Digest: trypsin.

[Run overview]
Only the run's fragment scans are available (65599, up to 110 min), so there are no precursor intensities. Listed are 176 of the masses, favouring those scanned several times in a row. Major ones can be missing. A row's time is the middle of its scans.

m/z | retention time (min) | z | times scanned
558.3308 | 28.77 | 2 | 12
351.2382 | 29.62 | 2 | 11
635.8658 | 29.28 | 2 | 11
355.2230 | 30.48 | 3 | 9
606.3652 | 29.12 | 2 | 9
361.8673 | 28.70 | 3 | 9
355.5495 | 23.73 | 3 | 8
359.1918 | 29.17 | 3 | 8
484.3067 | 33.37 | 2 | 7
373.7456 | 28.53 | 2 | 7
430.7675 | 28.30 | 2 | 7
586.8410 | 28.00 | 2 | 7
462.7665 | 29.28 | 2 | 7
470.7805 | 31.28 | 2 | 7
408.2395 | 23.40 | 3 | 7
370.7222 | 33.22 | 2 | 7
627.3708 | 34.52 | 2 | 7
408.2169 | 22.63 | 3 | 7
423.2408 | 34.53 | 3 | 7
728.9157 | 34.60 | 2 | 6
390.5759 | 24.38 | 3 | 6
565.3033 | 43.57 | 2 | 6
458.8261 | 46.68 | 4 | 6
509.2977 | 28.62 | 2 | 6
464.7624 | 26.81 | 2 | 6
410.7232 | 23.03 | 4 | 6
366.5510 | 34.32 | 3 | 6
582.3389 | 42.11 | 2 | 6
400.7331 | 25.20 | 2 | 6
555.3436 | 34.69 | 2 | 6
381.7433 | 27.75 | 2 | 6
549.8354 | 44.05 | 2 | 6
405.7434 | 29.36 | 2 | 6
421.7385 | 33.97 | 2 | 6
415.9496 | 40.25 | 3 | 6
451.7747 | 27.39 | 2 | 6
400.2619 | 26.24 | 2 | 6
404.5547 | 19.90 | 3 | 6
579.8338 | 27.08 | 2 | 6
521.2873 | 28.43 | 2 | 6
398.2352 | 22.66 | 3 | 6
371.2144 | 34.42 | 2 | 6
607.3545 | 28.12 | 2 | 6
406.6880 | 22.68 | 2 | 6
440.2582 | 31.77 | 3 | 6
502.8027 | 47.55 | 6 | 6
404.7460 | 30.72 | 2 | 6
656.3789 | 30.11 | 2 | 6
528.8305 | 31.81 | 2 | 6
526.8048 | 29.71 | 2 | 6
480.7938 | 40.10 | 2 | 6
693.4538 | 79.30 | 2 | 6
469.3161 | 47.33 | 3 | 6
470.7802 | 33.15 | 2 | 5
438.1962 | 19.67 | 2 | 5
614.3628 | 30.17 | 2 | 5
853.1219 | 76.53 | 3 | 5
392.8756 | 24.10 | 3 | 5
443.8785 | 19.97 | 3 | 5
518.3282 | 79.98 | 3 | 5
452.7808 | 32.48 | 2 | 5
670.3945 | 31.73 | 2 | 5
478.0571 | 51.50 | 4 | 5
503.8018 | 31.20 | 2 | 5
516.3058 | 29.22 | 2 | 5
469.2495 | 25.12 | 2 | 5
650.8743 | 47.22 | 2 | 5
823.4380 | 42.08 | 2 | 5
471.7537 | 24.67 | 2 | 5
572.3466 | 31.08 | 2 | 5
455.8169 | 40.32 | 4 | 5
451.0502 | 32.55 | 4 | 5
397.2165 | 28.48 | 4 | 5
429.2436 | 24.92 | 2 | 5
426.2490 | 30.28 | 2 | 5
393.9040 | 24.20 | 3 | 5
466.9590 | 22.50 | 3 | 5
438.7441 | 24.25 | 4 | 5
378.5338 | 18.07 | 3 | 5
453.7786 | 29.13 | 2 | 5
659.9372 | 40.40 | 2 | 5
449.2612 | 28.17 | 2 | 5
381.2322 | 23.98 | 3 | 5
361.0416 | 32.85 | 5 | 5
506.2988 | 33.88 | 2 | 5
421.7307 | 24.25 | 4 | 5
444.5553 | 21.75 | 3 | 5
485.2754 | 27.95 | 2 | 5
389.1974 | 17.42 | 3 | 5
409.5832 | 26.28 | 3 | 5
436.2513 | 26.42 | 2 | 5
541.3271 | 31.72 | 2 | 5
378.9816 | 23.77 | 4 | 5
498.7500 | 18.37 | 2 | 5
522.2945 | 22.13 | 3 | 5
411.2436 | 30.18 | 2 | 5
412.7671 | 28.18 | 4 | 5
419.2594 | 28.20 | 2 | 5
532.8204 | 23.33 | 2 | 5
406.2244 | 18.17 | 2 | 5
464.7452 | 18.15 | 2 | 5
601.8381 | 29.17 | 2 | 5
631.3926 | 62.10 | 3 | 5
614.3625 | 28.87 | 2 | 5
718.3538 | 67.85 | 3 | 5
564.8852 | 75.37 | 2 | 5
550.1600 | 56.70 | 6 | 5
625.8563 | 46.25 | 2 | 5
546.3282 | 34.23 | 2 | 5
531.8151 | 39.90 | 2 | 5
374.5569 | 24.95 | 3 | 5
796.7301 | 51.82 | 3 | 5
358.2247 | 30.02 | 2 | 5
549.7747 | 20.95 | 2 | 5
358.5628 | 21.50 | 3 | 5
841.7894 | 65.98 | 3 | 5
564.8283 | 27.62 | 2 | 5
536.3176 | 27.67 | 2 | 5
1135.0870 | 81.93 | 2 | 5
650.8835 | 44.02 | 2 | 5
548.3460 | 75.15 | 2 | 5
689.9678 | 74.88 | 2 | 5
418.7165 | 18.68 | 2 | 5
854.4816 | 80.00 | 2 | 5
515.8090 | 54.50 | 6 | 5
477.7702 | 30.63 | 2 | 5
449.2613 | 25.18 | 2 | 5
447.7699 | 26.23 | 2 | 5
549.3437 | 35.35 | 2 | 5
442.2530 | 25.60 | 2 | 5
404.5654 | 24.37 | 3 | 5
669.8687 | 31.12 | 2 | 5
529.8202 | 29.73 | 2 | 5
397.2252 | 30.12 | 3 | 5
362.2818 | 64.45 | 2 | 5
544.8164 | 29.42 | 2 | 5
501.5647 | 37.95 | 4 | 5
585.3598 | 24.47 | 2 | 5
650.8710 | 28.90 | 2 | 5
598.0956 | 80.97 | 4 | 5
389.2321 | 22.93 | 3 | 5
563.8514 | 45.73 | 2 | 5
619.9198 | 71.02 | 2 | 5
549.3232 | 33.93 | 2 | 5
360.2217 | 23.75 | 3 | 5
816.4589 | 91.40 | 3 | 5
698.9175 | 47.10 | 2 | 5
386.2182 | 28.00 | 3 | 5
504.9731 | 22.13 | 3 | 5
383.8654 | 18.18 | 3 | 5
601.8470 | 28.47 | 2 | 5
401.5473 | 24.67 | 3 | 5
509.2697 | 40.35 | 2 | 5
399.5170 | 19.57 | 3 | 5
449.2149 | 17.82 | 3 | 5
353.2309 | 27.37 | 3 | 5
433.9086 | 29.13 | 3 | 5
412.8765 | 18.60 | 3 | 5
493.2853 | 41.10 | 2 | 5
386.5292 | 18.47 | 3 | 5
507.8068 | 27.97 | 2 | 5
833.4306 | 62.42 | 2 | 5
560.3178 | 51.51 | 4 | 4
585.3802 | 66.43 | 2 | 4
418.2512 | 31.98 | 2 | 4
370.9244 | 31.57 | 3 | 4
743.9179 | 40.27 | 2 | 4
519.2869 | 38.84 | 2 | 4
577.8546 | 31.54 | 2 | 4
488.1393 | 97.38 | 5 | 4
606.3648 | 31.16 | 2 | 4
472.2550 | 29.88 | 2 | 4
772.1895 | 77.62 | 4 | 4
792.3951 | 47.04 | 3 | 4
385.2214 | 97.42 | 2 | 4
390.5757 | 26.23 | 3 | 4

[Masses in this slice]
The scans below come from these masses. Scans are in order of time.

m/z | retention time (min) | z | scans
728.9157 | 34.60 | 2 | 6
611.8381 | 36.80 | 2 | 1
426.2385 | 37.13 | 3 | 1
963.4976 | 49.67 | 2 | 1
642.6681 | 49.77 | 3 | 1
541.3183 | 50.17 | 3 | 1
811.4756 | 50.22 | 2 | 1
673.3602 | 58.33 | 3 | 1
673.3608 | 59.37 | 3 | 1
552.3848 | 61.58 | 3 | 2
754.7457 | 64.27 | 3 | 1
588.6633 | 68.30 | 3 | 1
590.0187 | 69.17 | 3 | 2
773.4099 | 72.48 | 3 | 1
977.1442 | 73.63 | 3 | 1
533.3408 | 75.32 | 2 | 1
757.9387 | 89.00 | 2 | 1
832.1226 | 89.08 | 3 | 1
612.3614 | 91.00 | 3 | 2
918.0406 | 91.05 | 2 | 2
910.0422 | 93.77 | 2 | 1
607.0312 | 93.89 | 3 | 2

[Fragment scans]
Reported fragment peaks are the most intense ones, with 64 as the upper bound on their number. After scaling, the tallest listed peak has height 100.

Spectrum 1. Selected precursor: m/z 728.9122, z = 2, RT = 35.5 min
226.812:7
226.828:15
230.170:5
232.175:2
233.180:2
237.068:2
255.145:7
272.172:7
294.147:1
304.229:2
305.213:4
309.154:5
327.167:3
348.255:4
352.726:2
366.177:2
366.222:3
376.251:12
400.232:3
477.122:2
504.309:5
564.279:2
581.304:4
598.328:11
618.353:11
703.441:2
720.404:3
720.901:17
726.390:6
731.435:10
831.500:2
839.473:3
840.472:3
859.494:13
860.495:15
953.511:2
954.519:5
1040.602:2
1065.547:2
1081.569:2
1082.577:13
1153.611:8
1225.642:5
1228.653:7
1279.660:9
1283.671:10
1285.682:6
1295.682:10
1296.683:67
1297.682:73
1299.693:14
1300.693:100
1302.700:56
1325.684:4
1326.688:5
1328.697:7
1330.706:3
Candidate: [+304.2071]-AQNIQPTQPR - 99%
Explained peaks: {"y2": 272.172, "y3": 400.232, "y5": 598.328, "y6": 726.390, "y7": 839.473, "y8": 953.511, "y9": 1081.569, "b1": 376.251, "b2": 504.309, "b3": 618.353, "b4": 731.435, "b5": 859.494, "y2-17": 255.145, "y5-17": 581.304, "a1": 348.255, "a4": 703.441, "a5": 831.500, "precursor-17(2+)": 720.404, "cleaved tag": 305.213}

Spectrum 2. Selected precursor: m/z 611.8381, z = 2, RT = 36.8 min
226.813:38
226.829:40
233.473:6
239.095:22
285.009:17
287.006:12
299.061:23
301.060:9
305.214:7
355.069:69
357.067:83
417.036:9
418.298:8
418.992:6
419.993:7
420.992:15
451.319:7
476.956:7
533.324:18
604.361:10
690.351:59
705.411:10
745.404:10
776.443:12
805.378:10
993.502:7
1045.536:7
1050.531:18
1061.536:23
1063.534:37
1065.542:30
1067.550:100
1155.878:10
Candidate: [+304.2071]-LDATASQGR - 85%
Explained peaks: {"y7": 690.351, "y8": 805.378, "b1": 418.298, "b2": 533.324, "b3": 604.361, "b4": 705.411, "b5": 776.443, "cleaved tag": 305.214}

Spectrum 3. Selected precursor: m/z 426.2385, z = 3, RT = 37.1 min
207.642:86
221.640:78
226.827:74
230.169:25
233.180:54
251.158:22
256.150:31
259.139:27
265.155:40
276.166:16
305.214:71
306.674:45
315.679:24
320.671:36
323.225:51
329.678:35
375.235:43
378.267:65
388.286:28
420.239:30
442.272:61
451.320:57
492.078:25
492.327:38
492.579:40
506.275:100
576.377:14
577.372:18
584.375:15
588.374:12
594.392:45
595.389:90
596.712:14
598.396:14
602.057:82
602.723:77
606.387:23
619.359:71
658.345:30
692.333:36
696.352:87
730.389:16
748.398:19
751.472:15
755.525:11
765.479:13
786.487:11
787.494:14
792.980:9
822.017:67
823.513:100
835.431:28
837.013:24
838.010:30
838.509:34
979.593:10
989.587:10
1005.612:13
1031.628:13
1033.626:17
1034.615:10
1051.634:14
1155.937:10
Candidate: [+304.2071]-HSEIMVTR - 99%
Explained peaks: {"y2": 276.166, "y3": 375.235, "y4": 506.275, "y5": 619.359, "y6": 748.398, "y7": 835.431, "b1": 442.272, "b1(2+)": 221.640, "b2(2+)": 265.155, "b3": 658.345, "b3(2+)": 329.678, "y2-17": 259.139, "y6-18": 730.389, "b2-18(2+)": 256.150, "b3-18(2+)": 320.671, "precursor-18(3+)": 420.239, "cleaved tag": 305.214}

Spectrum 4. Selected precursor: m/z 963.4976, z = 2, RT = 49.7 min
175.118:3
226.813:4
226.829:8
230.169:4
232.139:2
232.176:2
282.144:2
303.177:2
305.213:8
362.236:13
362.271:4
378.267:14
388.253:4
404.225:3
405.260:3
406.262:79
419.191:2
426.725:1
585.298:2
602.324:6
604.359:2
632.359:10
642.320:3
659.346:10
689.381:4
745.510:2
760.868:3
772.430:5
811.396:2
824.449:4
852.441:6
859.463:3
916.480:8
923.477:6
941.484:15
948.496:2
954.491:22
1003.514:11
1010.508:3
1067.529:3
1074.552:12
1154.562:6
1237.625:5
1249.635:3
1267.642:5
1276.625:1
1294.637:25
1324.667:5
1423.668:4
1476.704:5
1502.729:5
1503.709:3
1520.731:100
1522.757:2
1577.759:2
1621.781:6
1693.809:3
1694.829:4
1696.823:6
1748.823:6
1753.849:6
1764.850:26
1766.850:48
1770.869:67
Candidate: [+304.2071]-TPEGYASGSLGPTTAGR - 99%
Explained peaks: {"y1": 175.118, "y2": 232.139, "y3": 303.177, "y4": 404.225, "y6": 602.324, "y7": 659.346, "y8": 772.430, "y9": 859.463, "y10": 916.480, "y11": 1003.514, "y12": 1074.552, "y13": 1237.625, "y14": 1294.637, "y15": 1423.668, "y16": 1520.731, "y16(2+)": 760.868, "b1": 406.262, "b3": 632.359, "b4": 689.381, "b5": 852.441, "b6": 923.477, "b7": 1010.508, "b8": 1067.529, "b9": 1154.562, "b10": 1267.642, "b11": 1324.667, "b13": 1522.757, "y6-17": 585.298, "y7-17": 642.320, "y14-18": 1276.625, "y16-18": 1502.729, "y16-17": 1503.709, "b10-18": 1249.635, "a1": 378.267, "a3": 604.359, "a5": 824.449, "precursor-18(2+)": 954.491, "cleaved tag": 305.213}

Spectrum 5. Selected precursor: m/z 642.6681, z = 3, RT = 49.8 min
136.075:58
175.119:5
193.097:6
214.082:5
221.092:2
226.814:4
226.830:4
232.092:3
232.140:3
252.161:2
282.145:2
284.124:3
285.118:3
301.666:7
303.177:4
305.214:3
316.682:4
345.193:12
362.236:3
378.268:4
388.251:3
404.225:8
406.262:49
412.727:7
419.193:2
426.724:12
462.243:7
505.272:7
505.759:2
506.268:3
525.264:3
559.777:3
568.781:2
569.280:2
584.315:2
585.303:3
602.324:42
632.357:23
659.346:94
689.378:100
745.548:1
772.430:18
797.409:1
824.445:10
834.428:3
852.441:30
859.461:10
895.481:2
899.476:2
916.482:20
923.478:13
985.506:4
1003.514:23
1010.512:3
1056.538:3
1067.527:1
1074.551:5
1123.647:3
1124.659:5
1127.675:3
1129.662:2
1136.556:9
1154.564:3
Same neutral mass as scan 4, at another charge and at about the same time. Recurring here: scan 4's y4, y6, y7, y8, y9, y10, y11 and y12.
Candidate: [+304.2071]-TPEGYASGSLGPTTAGR - 99%
Explained peaks: {"y1": 175.119, "y2": 232.140, "y3": 303.177, "y4": 404.225, "y5": 505.272, "y6": 602.324, "y6(2+)": 301.666, "y7": 659.346, "y8": 772.430, "y9": 859.461, "y10": 916.482, "y11": 1003.514, "y12": 1074.551, "b1": 406.262, "b3": 632.357, "b4": 689.378, "b5": 852.441, "b6": 923.478, "b7": 1010.512, "b8": 1067.527, "b9": 1154.564, "y6-18": 584.315, "y6-17": 585.303, "y11-18": 985.506, "y12-18": 1056.538, "b5-18": 834.428, "b9-18": 1136.556, "a1": 378.268, "a5": 824.445, "a6": 895.481, "internal GY-28": 193.097, "internal SGS-18": 214.082, "internal GY": 221.092, "internal SGS": 232.092, "internal PEG": 284.124, "imm. Y": 136.075, "cleaved tag": 305.214}

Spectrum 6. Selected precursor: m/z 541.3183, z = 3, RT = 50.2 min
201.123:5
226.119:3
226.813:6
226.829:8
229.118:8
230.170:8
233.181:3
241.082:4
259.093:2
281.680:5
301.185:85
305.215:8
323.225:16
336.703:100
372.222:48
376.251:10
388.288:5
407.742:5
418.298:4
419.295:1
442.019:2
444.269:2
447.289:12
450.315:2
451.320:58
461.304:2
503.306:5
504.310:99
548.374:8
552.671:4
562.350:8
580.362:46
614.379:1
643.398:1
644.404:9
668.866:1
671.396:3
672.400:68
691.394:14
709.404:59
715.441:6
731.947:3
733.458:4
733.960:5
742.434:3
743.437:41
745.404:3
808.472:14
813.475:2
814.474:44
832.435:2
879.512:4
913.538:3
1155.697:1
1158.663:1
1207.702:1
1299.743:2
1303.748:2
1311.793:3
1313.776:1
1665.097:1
Candidate: [+304.2071]-AAGPAAAVEEK[+304.2071] - 99%
Explained peaks: {"y1": 451.320, "y2": 580.362, "y3": 709.404, "y4": 808.472, "y5": 879.512, "b1": 376.251, "b2": 447.289, "b3": 504.310, "b5": 672.400, "b6": 743.437, "b7": 814.474, "b8": 913.538, "y2-18": 562.350, "y2-18(2+)": 281.680, "y3-18": 691.394, "a2": 419.295, "a5": 644.404, "a6": 715.441, "internal VE-28": 201.123, "internal AGP": 226.119, "internal VE": 229.118, "internal EE-18": 241.082, "internal EE": 259.093, "cleaved tag": 305.215}

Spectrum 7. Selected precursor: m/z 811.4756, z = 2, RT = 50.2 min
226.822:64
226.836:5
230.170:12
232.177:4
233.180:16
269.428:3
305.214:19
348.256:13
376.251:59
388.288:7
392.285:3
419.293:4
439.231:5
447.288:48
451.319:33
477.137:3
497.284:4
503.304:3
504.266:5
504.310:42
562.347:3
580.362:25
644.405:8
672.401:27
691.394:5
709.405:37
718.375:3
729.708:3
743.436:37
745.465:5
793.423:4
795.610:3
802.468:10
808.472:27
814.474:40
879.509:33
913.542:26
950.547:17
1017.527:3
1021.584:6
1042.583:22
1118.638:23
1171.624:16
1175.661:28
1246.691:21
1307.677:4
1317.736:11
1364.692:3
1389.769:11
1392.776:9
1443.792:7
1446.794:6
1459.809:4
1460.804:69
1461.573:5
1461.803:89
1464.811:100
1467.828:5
The same neutral mass as scan 6, in a different charge state and at about the same time. The peaks in common include that scan's b6, b7, b8, y1, y2, y3, y4 and y5.
Candidate: [+304.2071]-AAGPAAAVEEK[+304.2071] - 99%
Explained peaks: {"y1": 451.319, "y2": 580.362, "y3": 709.405, "y4": 808.472, "y5": 879.509, "y6": 950.547, "y7": 1021.584, "y8": 1118.638, "y9": 1175.661, "y10": 1246.691, "b1": 376.251, "b2": 447.288, "b3": 504.310, "b5": 672.401, "b6": 743.436, "b7": 814.474, "b8": 913.542, "b9": 1042.583, "b10": 1171.624, "y2-18": 562.347, "y3-18": 691.394, "a1": 348.256, "a2": 419.293, "a5": 644.405, "precursor-18(2+)": 802.468, "cleaved tag": 305.214}

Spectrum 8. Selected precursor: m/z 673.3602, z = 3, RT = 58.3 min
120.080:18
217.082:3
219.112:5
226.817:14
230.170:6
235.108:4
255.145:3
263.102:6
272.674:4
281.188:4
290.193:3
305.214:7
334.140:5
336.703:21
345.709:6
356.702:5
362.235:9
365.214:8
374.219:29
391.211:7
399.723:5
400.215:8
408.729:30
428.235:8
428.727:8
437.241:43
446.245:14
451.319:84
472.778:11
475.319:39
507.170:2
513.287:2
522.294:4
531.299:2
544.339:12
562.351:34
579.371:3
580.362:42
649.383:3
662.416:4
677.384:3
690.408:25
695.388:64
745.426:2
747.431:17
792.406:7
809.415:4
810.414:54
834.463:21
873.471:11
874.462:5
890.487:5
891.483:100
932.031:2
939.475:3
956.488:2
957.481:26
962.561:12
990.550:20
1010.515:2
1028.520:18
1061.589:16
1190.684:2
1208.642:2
Candidate: [+304.2071]-GLSQGSGVAFDN[+0.9840]EK[+304.2071] - 99%
Explained peaks: {"y1": 451.319, "y2": 580.362, "y3": 695.388, "y4": 810.414, "y5": 957.481, "y6": 1028.520, "b1": 362.235, "b2": 475.319, "b3": 562.351, "b4": 690.408, "b5": 747.431, "b6": 834.463, "b7": 891.483, "b8": 990.550, "b9": 1061.589, "y3-18": 677.384, "y4-18": 792.406, "y5-18": 939.475, "y6-18": 1010.515, "b3-18": 544.339, "b7-18": 873.471, "b7-17": 874.462, "a4": 662.416, "a8": 962.561, "internal AF": 219.112, "internal FD-28": 235.108, "internal FD": 263.102, "internal AFD": 334.140, "internal FDN[+0.9840]E": 507.170, "imm. F": 120.080, "cleaved tag": 305.214}

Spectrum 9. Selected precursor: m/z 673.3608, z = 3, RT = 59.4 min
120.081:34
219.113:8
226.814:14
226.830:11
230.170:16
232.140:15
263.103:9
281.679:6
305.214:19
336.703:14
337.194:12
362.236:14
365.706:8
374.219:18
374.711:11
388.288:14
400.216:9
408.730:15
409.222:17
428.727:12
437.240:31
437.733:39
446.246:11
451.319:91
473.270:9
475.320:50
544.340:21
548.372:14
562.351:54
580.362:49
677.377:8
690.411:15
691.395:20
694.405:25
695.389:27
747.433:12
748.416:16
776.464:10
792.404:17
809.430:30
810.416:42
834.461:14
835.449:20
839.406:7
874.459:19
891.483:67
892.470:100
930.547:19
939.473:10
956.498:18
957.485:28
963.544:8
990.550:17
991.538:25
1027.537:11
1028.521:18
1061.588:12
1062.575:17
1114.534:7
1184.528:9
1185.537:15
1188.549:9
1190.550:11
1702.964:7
Same precursor as scan 8. Shared peaks include that scan's b8, b9, y1, y2, y3, y4, y5 and y6.
Candidate: [+304.2071]-GLSQGSGVAFDN[+0.9840]EK[+304.2071] - 70%; else [+304.2071]-GLSQ[+0.9840]GSGVAFDNEK[+304.2071] - 25%
Explained peaks under the best match: {"y1": 451.319, "y2": 580.362, "y3": 695.389, "y4": 810.416, "y5": 957.485, "y6": 1028.521, "b1": 362.236, "b2": 475.320, "b3": 562.351, "b4": 690.411, "b5": 747.433, "b6": 834.461, "b7": 891.483, "b8": 990.550, "b9": 1061.588, "y2-18(2+)": 281.679, "y3-18": 677.377, "y4-18": 792.404, "y5-18": 939.473, "b3-18": 544.340, "b7-17": 874.459, "internal AF": 219.113, "internal FD": 263.103, "imm. F": 120.081, "cleaved tag": 305.214}

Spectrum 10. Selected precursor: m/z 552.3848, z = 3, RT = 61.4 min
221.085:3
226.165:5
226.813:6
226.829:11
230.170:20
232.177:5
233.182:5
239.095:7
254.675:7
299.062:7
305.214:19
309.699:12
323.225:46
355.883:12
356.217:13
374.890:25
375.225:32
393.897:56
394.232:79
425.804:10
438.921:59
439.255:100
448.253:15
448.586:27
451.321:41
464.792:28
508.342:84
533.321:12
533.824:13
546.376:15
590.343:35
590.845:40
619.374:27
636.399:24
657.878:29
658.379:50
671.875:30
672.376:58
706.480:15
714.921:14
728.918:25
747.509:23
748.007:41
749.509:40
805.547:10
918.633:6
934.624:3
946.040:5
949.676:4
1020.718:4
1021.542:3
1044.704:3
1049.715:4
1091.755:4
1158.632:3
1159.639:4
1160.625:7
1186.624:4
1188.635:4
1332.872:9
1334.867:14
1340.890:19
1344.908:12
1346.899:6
Candidate: [+304.2071]-K[+304.2071]IVAAIK[+304.2071] - 45%; else [+304.2071]-K[+304.2071]LVAAIK[+304.2071] - 45%
Explained peaks under the best match: {"y1": 451.321, "y1(2+)": 226.165, "y4": 706.480, "y5": 805.547, "y6": 918.633, "b2(2+)": 425.804, "b3": 949.676, "b4": 1020.718, "b5": 1091.755, "b5(2+)": 546.376, "cleaved tag": 305.214}

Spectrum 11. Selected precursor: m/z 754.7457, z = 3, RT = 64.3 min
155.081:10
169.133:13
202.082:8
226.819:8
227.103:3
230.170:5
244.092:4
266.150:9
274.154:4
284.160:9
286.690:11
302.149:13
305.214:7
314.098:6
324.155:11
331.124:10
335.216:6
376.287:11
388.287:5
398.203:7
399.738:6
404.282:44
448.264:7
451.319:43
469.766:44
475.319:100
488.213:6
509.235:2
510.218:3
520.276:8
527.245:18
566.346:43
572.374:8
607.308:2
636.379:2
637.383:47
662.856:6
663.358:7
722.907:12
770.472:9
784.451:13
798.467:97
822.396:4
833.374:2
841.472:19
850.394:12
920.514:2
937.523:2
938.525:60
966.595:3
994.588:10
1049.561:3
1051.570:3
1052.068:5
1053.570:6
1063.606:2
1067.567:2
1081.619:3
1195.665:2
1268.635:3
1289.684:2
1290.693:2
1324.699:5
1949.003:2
Candidate: [+304.2071]-VAPPEPVSNEPGFADK[+304.2071] - 99%
Explained peaks: {"y1": 451.319, "y2": 566.346, "y3": 637.383, "y4": 784.451, "y5": 841.472, "y6": 938.525, "y6(2+)": 469.766, "y7": 1067.567, "y9": 1268.635, "b1": 404.282, "b2": 475.319, "b3": 572.374, "b5": 798.467, "b7": 994.588, "b8": 1081.619, "b9": 1195.665, "b10": 1324.699, "y6-18": 920.514, "y7-18": 1049.561, "b8-18": 1063.606, "a1": 376.287, "a5": 770.472, "a7": 966.595, "internal PG": 155.081, "internal SN": 202.082, "internal PE": 227.103, "internal NE": 244.092, "internal APP": 266.150, "internal PVS": 284.160, "internal PGF": 302.149, "internal PPE": 324.155, "internal SNE": 331.124, "internal PVSN": 398.203, "internal PGFAD": 488.213, "internal PPEPV": 520.276, "internal PVSNE": 527.245, "internal PPEPVS": 607.308, "cleaved tag": 305.214}

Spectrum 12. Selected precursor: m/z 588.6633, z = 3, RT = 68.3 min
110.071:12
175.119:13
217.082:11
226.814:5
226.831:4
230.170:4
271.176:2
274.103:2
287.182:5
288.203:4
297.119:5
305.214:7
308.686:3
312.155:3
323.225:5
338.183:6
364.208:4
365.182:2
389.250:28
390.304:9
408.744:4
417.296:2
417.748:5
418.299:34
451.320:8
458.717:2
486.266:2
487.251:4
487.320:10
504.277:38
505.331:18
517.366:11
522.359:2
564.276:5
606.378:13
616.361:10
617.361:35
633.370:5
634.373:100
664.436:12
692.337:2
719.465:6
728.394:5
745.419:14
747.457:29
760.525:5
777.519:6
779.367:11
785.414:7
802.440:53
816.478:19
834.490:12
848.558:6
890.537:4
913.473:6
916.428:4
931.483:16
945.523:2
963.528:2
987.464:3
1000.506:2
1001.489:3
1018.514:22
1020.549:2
Candidate: [+304.2071]-LVFLAHSQPEYR - 99%
Explained peaks: {"y1": 175.119, "y2": 338.183, "y4": 564.276, "y5": 692.337, "y6": 779.367, "y7": 916.428, "y7(2+)": 458.717, "y8": 987.464, "b1": 418.299, "b2": 517.366, "b3": 664.436, "b4": 777.519, "b5": 848.558, "a1": 390.304, "imm. H": 110.071, "cleaved tag": 305.214}

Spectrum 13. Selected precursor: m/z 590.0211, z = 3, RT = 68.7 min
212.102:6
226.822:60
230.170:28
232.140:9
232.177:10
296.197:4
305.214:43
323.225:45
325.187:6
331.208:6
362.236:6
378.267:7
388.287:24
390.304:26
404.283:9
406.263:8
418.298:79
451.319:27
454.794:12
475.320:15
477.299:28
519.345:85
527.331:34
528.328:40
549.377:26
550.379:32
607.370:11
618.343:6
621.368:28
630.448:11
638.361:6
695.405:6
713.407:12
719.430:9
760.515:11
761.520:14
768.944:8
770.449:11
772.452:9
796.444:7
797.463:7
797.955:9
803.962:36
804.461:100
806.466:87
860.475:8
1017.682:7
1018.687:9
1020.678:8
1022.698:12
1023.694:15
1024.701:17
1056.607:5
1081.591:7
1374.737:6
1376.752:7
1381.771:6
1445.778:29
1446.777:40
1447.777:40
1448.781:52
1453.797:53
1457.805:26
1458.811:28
Candidate: [+304.2071]-GNK[+304.2071]FWPVVGR - 90%
Explained peaks: {"y2": 232.140, "y3": 331.208, "y5": 527.331, "y6": 713.407, "y7": 860.475, "b1": 362.236, "b3(2+)": 454.794, "b4(2+)": 528.328, "b5(2+)": 621.368, "b7(2+)": 719.430, "y9-17(2+)": 695.405, "cleaved tag": 305.214}

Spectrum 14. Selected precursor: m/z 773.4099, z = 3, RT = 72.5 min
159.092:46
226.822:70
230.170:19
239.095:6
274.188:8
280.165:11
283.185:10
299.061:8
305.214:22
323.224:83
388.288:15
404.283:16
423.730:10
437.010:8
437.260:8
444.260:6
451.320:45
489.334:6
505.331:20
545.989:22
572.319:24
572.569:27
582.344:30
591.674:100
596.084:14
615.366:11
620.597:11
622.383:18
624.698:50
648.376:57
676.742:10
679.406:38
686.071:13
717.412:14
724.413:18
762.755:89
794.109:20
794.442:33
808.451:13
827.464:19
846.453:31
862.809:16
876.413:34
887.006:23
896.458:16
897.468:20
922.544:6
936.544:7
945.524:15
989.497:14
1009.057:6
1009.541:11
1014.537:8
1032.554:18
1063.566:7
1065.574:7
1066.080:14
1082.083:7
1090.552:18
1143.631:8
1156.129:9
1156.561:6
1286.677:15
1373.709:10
Candidate: [+304.2071]-VTPDEVSPVTLGDNLTSNR - 99%
Explained peaks: {"y8": 876.413, "y9": 989.497, "y10": 1090.552, "y12": 1286.677, "y13": 1373.709, "b1": 404.283, "b2": 505.331, "b4": 717.412, "b5": 846.453, "b6": 945.524, "b7": 1032.554, "y5-18": 572.319, "b7-18": 1014.537, "cleaved tag": 305.214}

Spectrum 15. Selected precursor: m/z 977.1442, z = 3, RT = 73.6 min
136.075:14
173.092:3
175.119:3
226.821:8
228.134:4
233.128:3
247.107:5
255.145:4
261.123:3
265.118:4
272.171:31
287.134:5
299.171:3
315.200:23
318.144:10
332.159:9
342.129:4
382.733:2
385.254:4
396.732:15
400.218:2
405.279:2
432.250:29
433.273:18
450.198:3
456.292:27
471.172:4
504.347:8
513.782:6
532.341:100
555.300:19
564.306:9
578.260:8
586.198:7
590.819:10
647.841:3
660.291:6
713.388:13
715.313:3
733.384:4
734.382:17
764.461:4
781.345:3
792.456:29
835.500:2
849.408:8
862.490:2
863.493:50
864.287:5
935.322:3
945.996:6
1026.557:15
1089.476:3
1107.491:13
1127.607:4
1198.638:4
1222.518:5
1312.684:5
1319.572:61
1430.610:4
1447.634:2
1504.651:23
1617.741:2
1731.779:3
Candidate: [+304.2071]-GAVPYAYTANLGQPDEEDYDAIPR - 99%
Explained peaks: {"y1": 175.119, "y2": 272.171, "y3": 385.254, "y4": 456.292, "y6": 734.382, "y7": 849.408, "y9": 1107.491, "y10": 1222.518, "y11": 1319.572, "y11(2+)": 660.291, "y12": 1447.634, "y13": 1504.651, "y14": 1617.741, "y15": 1731.779, "b2": 433.273, "b3": 532.341, "b5": 792.456, "b6": 863.493, "b7": 1026.557, "b8": 1127.607, "b9": 1198.638, "b10": 1312.684, "y2-17": 255.145, "y9-18": 1089.476, "y12-17": 1430.610, "y12-18(2+)": 715.313, "a2": 405.279, "a3": 504.347, "a5": 764.461, "a6": 835.500, "internal TA": 173.092, "internal NL": 228.134, "internal PY-28": 233.128, "internal YT-18": 247.107, "internal PY": 261.123, "internal YT": 265.118, "internal TAN": 287.134, "internal ANL": 299.171, "internal PYA": 332.159, "internal PDE": 342.129, "internal TANL": 400.218, "internal YTAN": 450.198, "internal PDEE": 471.172, "internal PDEED": 586.198, "imm. Y": 136.075}

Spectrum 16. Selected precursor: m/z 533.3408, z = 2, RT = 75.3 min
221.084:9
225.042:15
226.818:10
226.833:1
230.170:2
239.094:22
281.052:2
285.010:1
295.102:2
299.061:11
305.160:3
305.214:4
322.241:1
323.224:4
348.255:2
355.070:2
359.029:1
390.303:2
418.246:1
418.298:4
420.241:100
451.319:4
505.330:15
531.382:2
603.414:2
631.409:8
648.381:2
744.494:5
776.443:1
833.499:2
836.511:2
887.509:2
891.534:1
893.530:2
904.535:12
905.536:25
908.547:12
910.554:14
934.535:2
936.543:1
Candidate: [+304.2071]-LGGVLFR - 65%
Explained peaks: {"y6": 648.381, "b1": 418.298, "b4": 631.409, "b5": 744.494, "y2-17": 305.160, "y3-17": 418.246, "a1": 390.303, "a4": 603.414, "cleaved tag": 305.214}

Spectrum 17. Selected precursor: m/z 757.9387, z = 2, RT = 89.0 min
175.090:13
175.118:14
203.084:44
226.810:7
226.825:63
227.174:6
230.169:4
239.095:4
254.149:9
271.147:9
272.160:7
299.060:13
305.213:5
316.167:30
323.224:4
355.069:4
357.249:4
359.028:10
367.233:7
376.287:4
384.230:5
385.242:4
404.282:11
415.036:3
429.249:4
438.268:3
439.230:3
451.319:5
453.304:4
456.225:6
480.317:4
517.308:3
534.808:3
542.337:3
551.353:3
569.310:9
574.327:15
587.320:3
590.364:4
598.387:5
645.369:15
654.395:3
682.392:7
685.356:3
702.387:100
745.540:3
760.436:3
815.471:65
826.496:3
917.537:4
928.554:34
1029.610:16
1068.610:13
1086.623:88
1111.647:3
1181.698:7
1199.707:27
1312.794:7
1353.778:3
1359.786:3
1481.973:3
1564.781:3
Candidate: AMLLGTLLGAGSALAR - 99%
Explained peaks: {"y1": 175.118, "y5": 517.308, "y6": 574.327, "y7": 645.369, "y8": 702.387, "y9": 815.471, "y10": 928.554, "y11": 1029.610, "y12": 1086.623, "y13": 1199.707, "y14": 1312.794, "b2": 203.084, "b3": 316.167, "b4": 429.249, "b6": 587.320, "y8-17": 685.356, "y12-18": 1068.610, "y12-18(2+)": 534.808, "y13-18": 1181.698, "b6-18": 569.310, "b7-18": 682.392, "a2": 175.090, "internal LL": 227.174, "internal LGT-18": 254.149, "internal LGT": 272.160, "internal LLGT": 385.242}

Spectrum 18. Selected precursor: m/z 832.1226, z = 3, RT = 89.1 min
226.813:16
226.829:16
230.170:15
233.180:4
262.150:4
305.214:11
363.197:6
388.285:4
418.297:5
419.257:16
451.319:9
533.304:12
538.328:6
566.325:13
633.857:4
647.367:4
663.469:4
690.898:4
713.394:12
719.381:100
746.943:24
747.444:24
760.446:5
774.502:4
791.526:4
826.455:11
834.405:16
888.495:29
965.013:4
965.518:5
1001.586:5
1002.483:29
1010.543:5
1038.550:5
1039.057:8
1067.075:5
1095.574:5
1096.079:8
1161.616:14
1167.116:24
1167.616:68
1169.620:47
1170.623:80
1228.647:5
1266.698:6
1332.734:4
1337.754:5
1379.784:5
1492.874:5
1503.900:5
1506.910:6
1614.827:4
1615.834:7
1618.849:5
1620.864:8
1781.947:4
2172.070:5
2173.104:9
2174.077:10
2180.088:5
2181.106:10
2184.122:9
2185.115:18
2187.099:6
Candidate: [+304.2071]-NFFSSDLLK[+304.2071]DWGLTSR - 99%
Explained peaks: {"y2": 262.150, "y3": 363.197, "y5": 533.304, "y6": 719.381, "y7": 834.405, "y8": 1266.698, "y8(2+)": 633.857, "y9": 1379.784, "y10": 1492.874, "y10(2+)": 746.943, "y13": 1781.947, "y14(2+)": 965.013, "y15(2+)": 1038.550, "b1": 419.257, "b2": 566.325, "b3": 713.394, "b6": 1002.483, "b8": 1228.647, "b10(2+)": 888.495, "a2": 538.328, "precursor-17(3+)": 826.455, "internal DLLK[+304.2071]": 774.502, "cleaved tag": 305.214, "y10(2+) iso1": 747.444, "y14(2+) iso1": 965.518, "y15(2+) iso1": 1039.057}

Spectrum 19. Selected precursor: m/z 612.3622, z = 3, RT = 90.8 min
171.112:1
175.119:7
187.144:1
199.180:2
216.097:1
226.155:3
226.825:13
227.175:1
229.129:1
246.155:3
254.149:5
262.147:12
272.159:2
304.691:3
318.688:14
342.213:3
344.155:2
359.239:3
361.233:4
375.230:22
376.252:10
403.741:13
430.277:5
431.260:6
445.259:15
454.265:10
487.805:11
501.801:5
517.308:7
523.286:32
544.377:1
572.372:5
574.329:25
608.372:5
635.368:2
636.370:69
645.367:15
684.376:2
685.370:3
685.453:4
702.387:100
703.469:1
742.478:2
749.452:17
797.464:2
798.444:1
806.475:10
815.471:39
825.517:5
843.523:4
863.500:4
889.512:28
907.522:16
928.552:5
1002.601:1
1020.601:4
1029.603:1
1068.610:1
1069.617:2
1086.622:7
Relative to scan 17, this peptide measures about 320.20 Da heavier. Shared peaks include scan 17's y5, y6, y7, y8, y9, y10, y11 and y12. Moved by the same mass: that scan's b2 to 523.286, b3 to 636.370, b4 to 749.452, b6 to 907.522.
Candidate: [+304.2071]-AM[+15.9949]LLGTLLGAGSALAR - 99%
Explained peaks: {"y1": 175.119, "y2": 246.155, "y3": 359.239, "y4": 430.277, "y5": 517.308, "y6": 574.329, "y7": 645.367, "y8": 702.387, "y9": 815.471, "y10": 928.552, "y11": 1029.603, "y12": 1086.622, "b1": 376.252, "b2": 523.286, "b3": 636.370, "b4": 749.452, "b5": 806.475, "b6": 907.522, "b7": 1020.601, "y2-17": 229.129, "y3-17": 342.213, "y8-18": 684.376, "y9-18": 797.464, "y9-17": 798.444, "y12-18": 1068.610, "b3-64": 572.372, "b4-64": 685.453, "b5-64": 742.478, "b6-64": 843.523, "b6-18": 889.512, "b7-18": 1002.601, "a3": 608.372, "internal LG": 171.112, "internal LL-28": 199.180, "internal AGS": 216.097, "internal LL": 227.175, "internal LGT-18": 254.149, "internal LGT": 272.159, "y12-18 iso1": 1069.617}

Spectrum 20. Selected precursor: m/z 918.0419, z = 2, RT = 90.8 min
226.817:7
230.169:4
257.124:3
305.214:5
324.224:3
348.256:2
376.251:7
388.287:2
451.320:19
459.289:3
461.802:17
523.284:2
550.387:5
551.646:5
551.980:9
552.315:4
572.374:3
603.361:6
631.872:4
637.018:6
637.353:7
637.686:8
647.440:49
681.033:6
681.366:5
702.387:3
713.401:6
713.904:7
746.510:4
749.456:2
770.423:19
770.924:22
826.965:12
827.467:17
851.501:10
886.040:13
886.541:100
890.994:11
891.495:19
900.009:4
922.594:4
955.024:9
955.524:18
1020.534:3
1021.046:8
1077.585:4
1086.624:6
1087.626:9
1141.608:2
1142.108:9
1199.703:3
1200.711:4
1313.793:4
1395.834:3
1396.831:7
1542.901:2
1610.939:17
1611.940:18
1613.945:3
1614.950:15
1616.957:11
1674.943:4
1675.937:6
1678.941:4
Same neutral mass as scan 19, at another charge and at about the same time. Shared peaks include scan 19's b1, b2, b4, y8 and y12.
Candidate: [+304.2071]-AM[+15.9949]LLGTLLGAGSALAR - 90%
Explained peaks: {"y8": 702.387, "y12": 1086.624, "y13": 1199.703, "b1": 376.251, "b2": 523.284, "b4": 749.456, "y15-64": 1395.834, "b2-64": 459.289, "b3-64": 572.374, "a1": 348.256, "precursor-64(2+)": 886.040, "cleaved tag": 305.214}

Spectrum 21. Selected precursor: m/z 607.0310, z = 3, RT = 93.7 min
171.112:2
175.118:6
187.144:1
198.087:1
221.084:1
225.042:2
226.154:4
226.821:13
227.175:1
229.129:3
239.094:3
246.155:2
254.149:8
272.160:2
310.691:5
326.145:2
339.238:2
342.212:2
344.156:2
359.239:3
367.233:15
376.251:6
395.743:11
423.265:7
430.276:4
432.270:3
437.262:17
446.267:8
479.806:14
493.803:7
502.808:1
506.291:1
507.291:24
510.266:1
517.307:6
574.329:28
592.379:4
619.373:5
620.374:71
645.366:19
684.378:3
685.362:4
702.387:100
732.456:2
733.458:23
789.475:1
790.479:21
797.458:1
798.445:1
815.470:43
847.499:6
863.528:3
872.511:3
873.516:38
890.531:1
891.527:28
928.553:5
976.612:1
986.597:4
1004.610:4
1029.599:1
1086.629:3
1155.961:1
Relative to scan 17, the neutral mass is about 304.21 Da heavier. Shared peaks include that scan's y5, y6, y7, y8, y9, y10, y11 and y12. Shifted by that mass: scan 17's b2 to 507.291, b3 to 620.374, b4 to 733.458, b6 to 891.527.
Candidate: [+304.2071]-AMLLGTLLGAGSALAR - 99%
Explained peaks: {"y1": 175.118, "y2": 246.155, "y3": 359.239, "y4": 430.276, "y5": 517.307, "y6": 574.329, "y7": 645.366, "y8": 702.387, "y9": 815.470, "y10": 928.553, "y11": 1029.599, "y12": 1086.629, "b1": 376.251, "b2": 507.291, "b3": 620.374, "b4": 733.458, "b5": 790.479, "b6": 891.527, "b7": 1004.610, "y2-17": 229.129, "y3-17": 342.212, "y8-18": 684.378, "y8-17": 685.362, "y9-18": 797.458, "y9-17": 798.445, "b6-18": 873.516, "b7-18": 986.597, "a3": 592.379, "a6": 863.528, "a7": 976.612, "internal LG": 171.112, "internal LL": 227.175, "internal LGT-18": 254.149, "internal LGT": 272.160}

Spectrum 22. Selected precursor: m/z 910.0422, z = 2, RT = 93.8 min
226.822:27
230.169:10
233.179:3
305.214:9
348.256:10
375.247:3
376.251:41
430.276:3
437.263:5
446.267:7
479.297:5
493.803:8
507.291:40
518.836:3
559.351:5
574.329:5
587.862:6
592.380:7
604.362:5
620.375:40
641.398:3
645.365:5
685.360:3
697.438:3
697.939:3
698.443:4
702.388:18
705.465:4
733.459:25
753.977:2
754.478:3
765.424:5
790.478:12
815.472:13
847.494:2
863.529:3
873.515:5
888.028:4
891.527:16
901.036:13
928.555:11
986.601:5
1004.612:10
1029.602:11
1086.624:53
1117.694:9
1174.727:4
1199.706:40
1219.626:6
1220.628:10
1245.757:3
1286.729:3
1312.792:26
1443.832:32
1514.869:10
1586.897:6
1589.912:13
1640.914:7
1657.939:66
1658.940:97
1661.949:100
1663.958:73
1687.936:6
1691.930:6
Same neutral mass as scan 21, at another charge and at about the same time. Shared peaks include scan 21's y4, y6, y7, y8, y9, y10, y11 and y12.
Candidate: [+304.2071]-AMLLGTLLGAGSALAR - 99%
Explained peaks: {"y4": 430.276, "y6": 574.329, "y7": 645.365, "y8": 702.388, "y9": 815.472, "y10": 928.555, "y11": 1029.602, "y12": 1086.624, "y13": 1199.706, "y14": 1312.792, "y15": 1443.832, "b1": 376.251, "b2": 507.291, "b3": 620.375, "b4": 733.459, "b5": 790.478, "b6": 891.527, "b7": 1004.612, "b8": 1117.694, "b9": 1174.727, "b10": 1245.757, "y8-17": 685.360, "b6-18": 873.515, "b7-18": 986.601, "a1": 348.256, "a2": 479.297, "a3": 592.380, "a4": 705.465, "a6": 863.529, "precursor-18(2+)": 901.036, "cleaved tag": 305.214}

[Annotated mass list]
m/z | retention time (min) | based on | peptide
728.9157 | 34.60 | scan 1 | [+304.2071]-AQNIQPTQPR
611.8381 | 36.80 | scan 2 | [+304.2071]-LDATASQGR
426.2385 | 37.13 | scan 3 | [+304.2071]-HSEIMVTR
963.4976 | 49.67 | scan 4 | [+304.2071]-TPEGYASGSLGPTTAGR
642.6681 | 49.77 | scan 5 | [+304.2071]-TPEGYASGSLGPTTAGR
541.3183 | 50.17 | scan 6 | [+304.2071]-AAGPAAAVEEK[+304.2071]
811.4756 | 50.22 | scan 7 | [+304.2071]-AAGPAAAVEEK[+304.2071]
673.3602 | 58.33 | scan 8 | [+304.2071]-GLSQGSGVAFDN[+0.9840]EK[+304.2071]
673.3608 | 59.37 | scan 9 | [+304.2071]-GLSQGSGVAFDN[+0.9840]EK[+304.2071] (site uncertain)
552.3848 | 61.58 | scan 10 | [+304.2071]-K[+304.2071]IVAAIK[+304.2071] (I or L uncertain)
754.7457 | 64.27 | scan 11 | [+304.2071]-VAPPEPVSNEPGFADK[+304.2071]
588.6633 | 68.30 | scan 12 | [+304.2071]-LVFLAHSQPEYR
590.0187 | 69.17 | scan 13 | [+304.2071]-GNK[+304.2071]FWPVVGR
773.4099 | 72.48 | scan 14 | [+304.2071]-VTPDEVSPVTLGDNLTSNR
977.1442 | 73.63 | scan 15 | [+304.2071]-GAVPYAYTANLGQPDEEDYDAIPR
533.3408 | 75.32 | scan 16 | [+304.2071]-LGGVLFR (uncertain)
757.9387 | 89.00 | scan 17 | AMLLGTLLGAGSALAR
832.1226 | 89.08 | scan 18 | [+304.2071]-NFFSSDLLK[+304.2071]DWGLTSR
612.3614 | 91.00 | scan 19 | [+304.2071]-AM[+15.9949]LLGTLLGAGSALAR
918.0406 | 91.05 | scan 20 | [+304.2071]-AM[+15.9949]LLGTLLGAGSALAR
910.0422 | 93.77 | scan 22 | [+304.2071]-AMLLGTLLGAGSALAR
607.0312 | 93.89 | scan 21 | [+304.2071]-AMLLGTLLGAGSALAR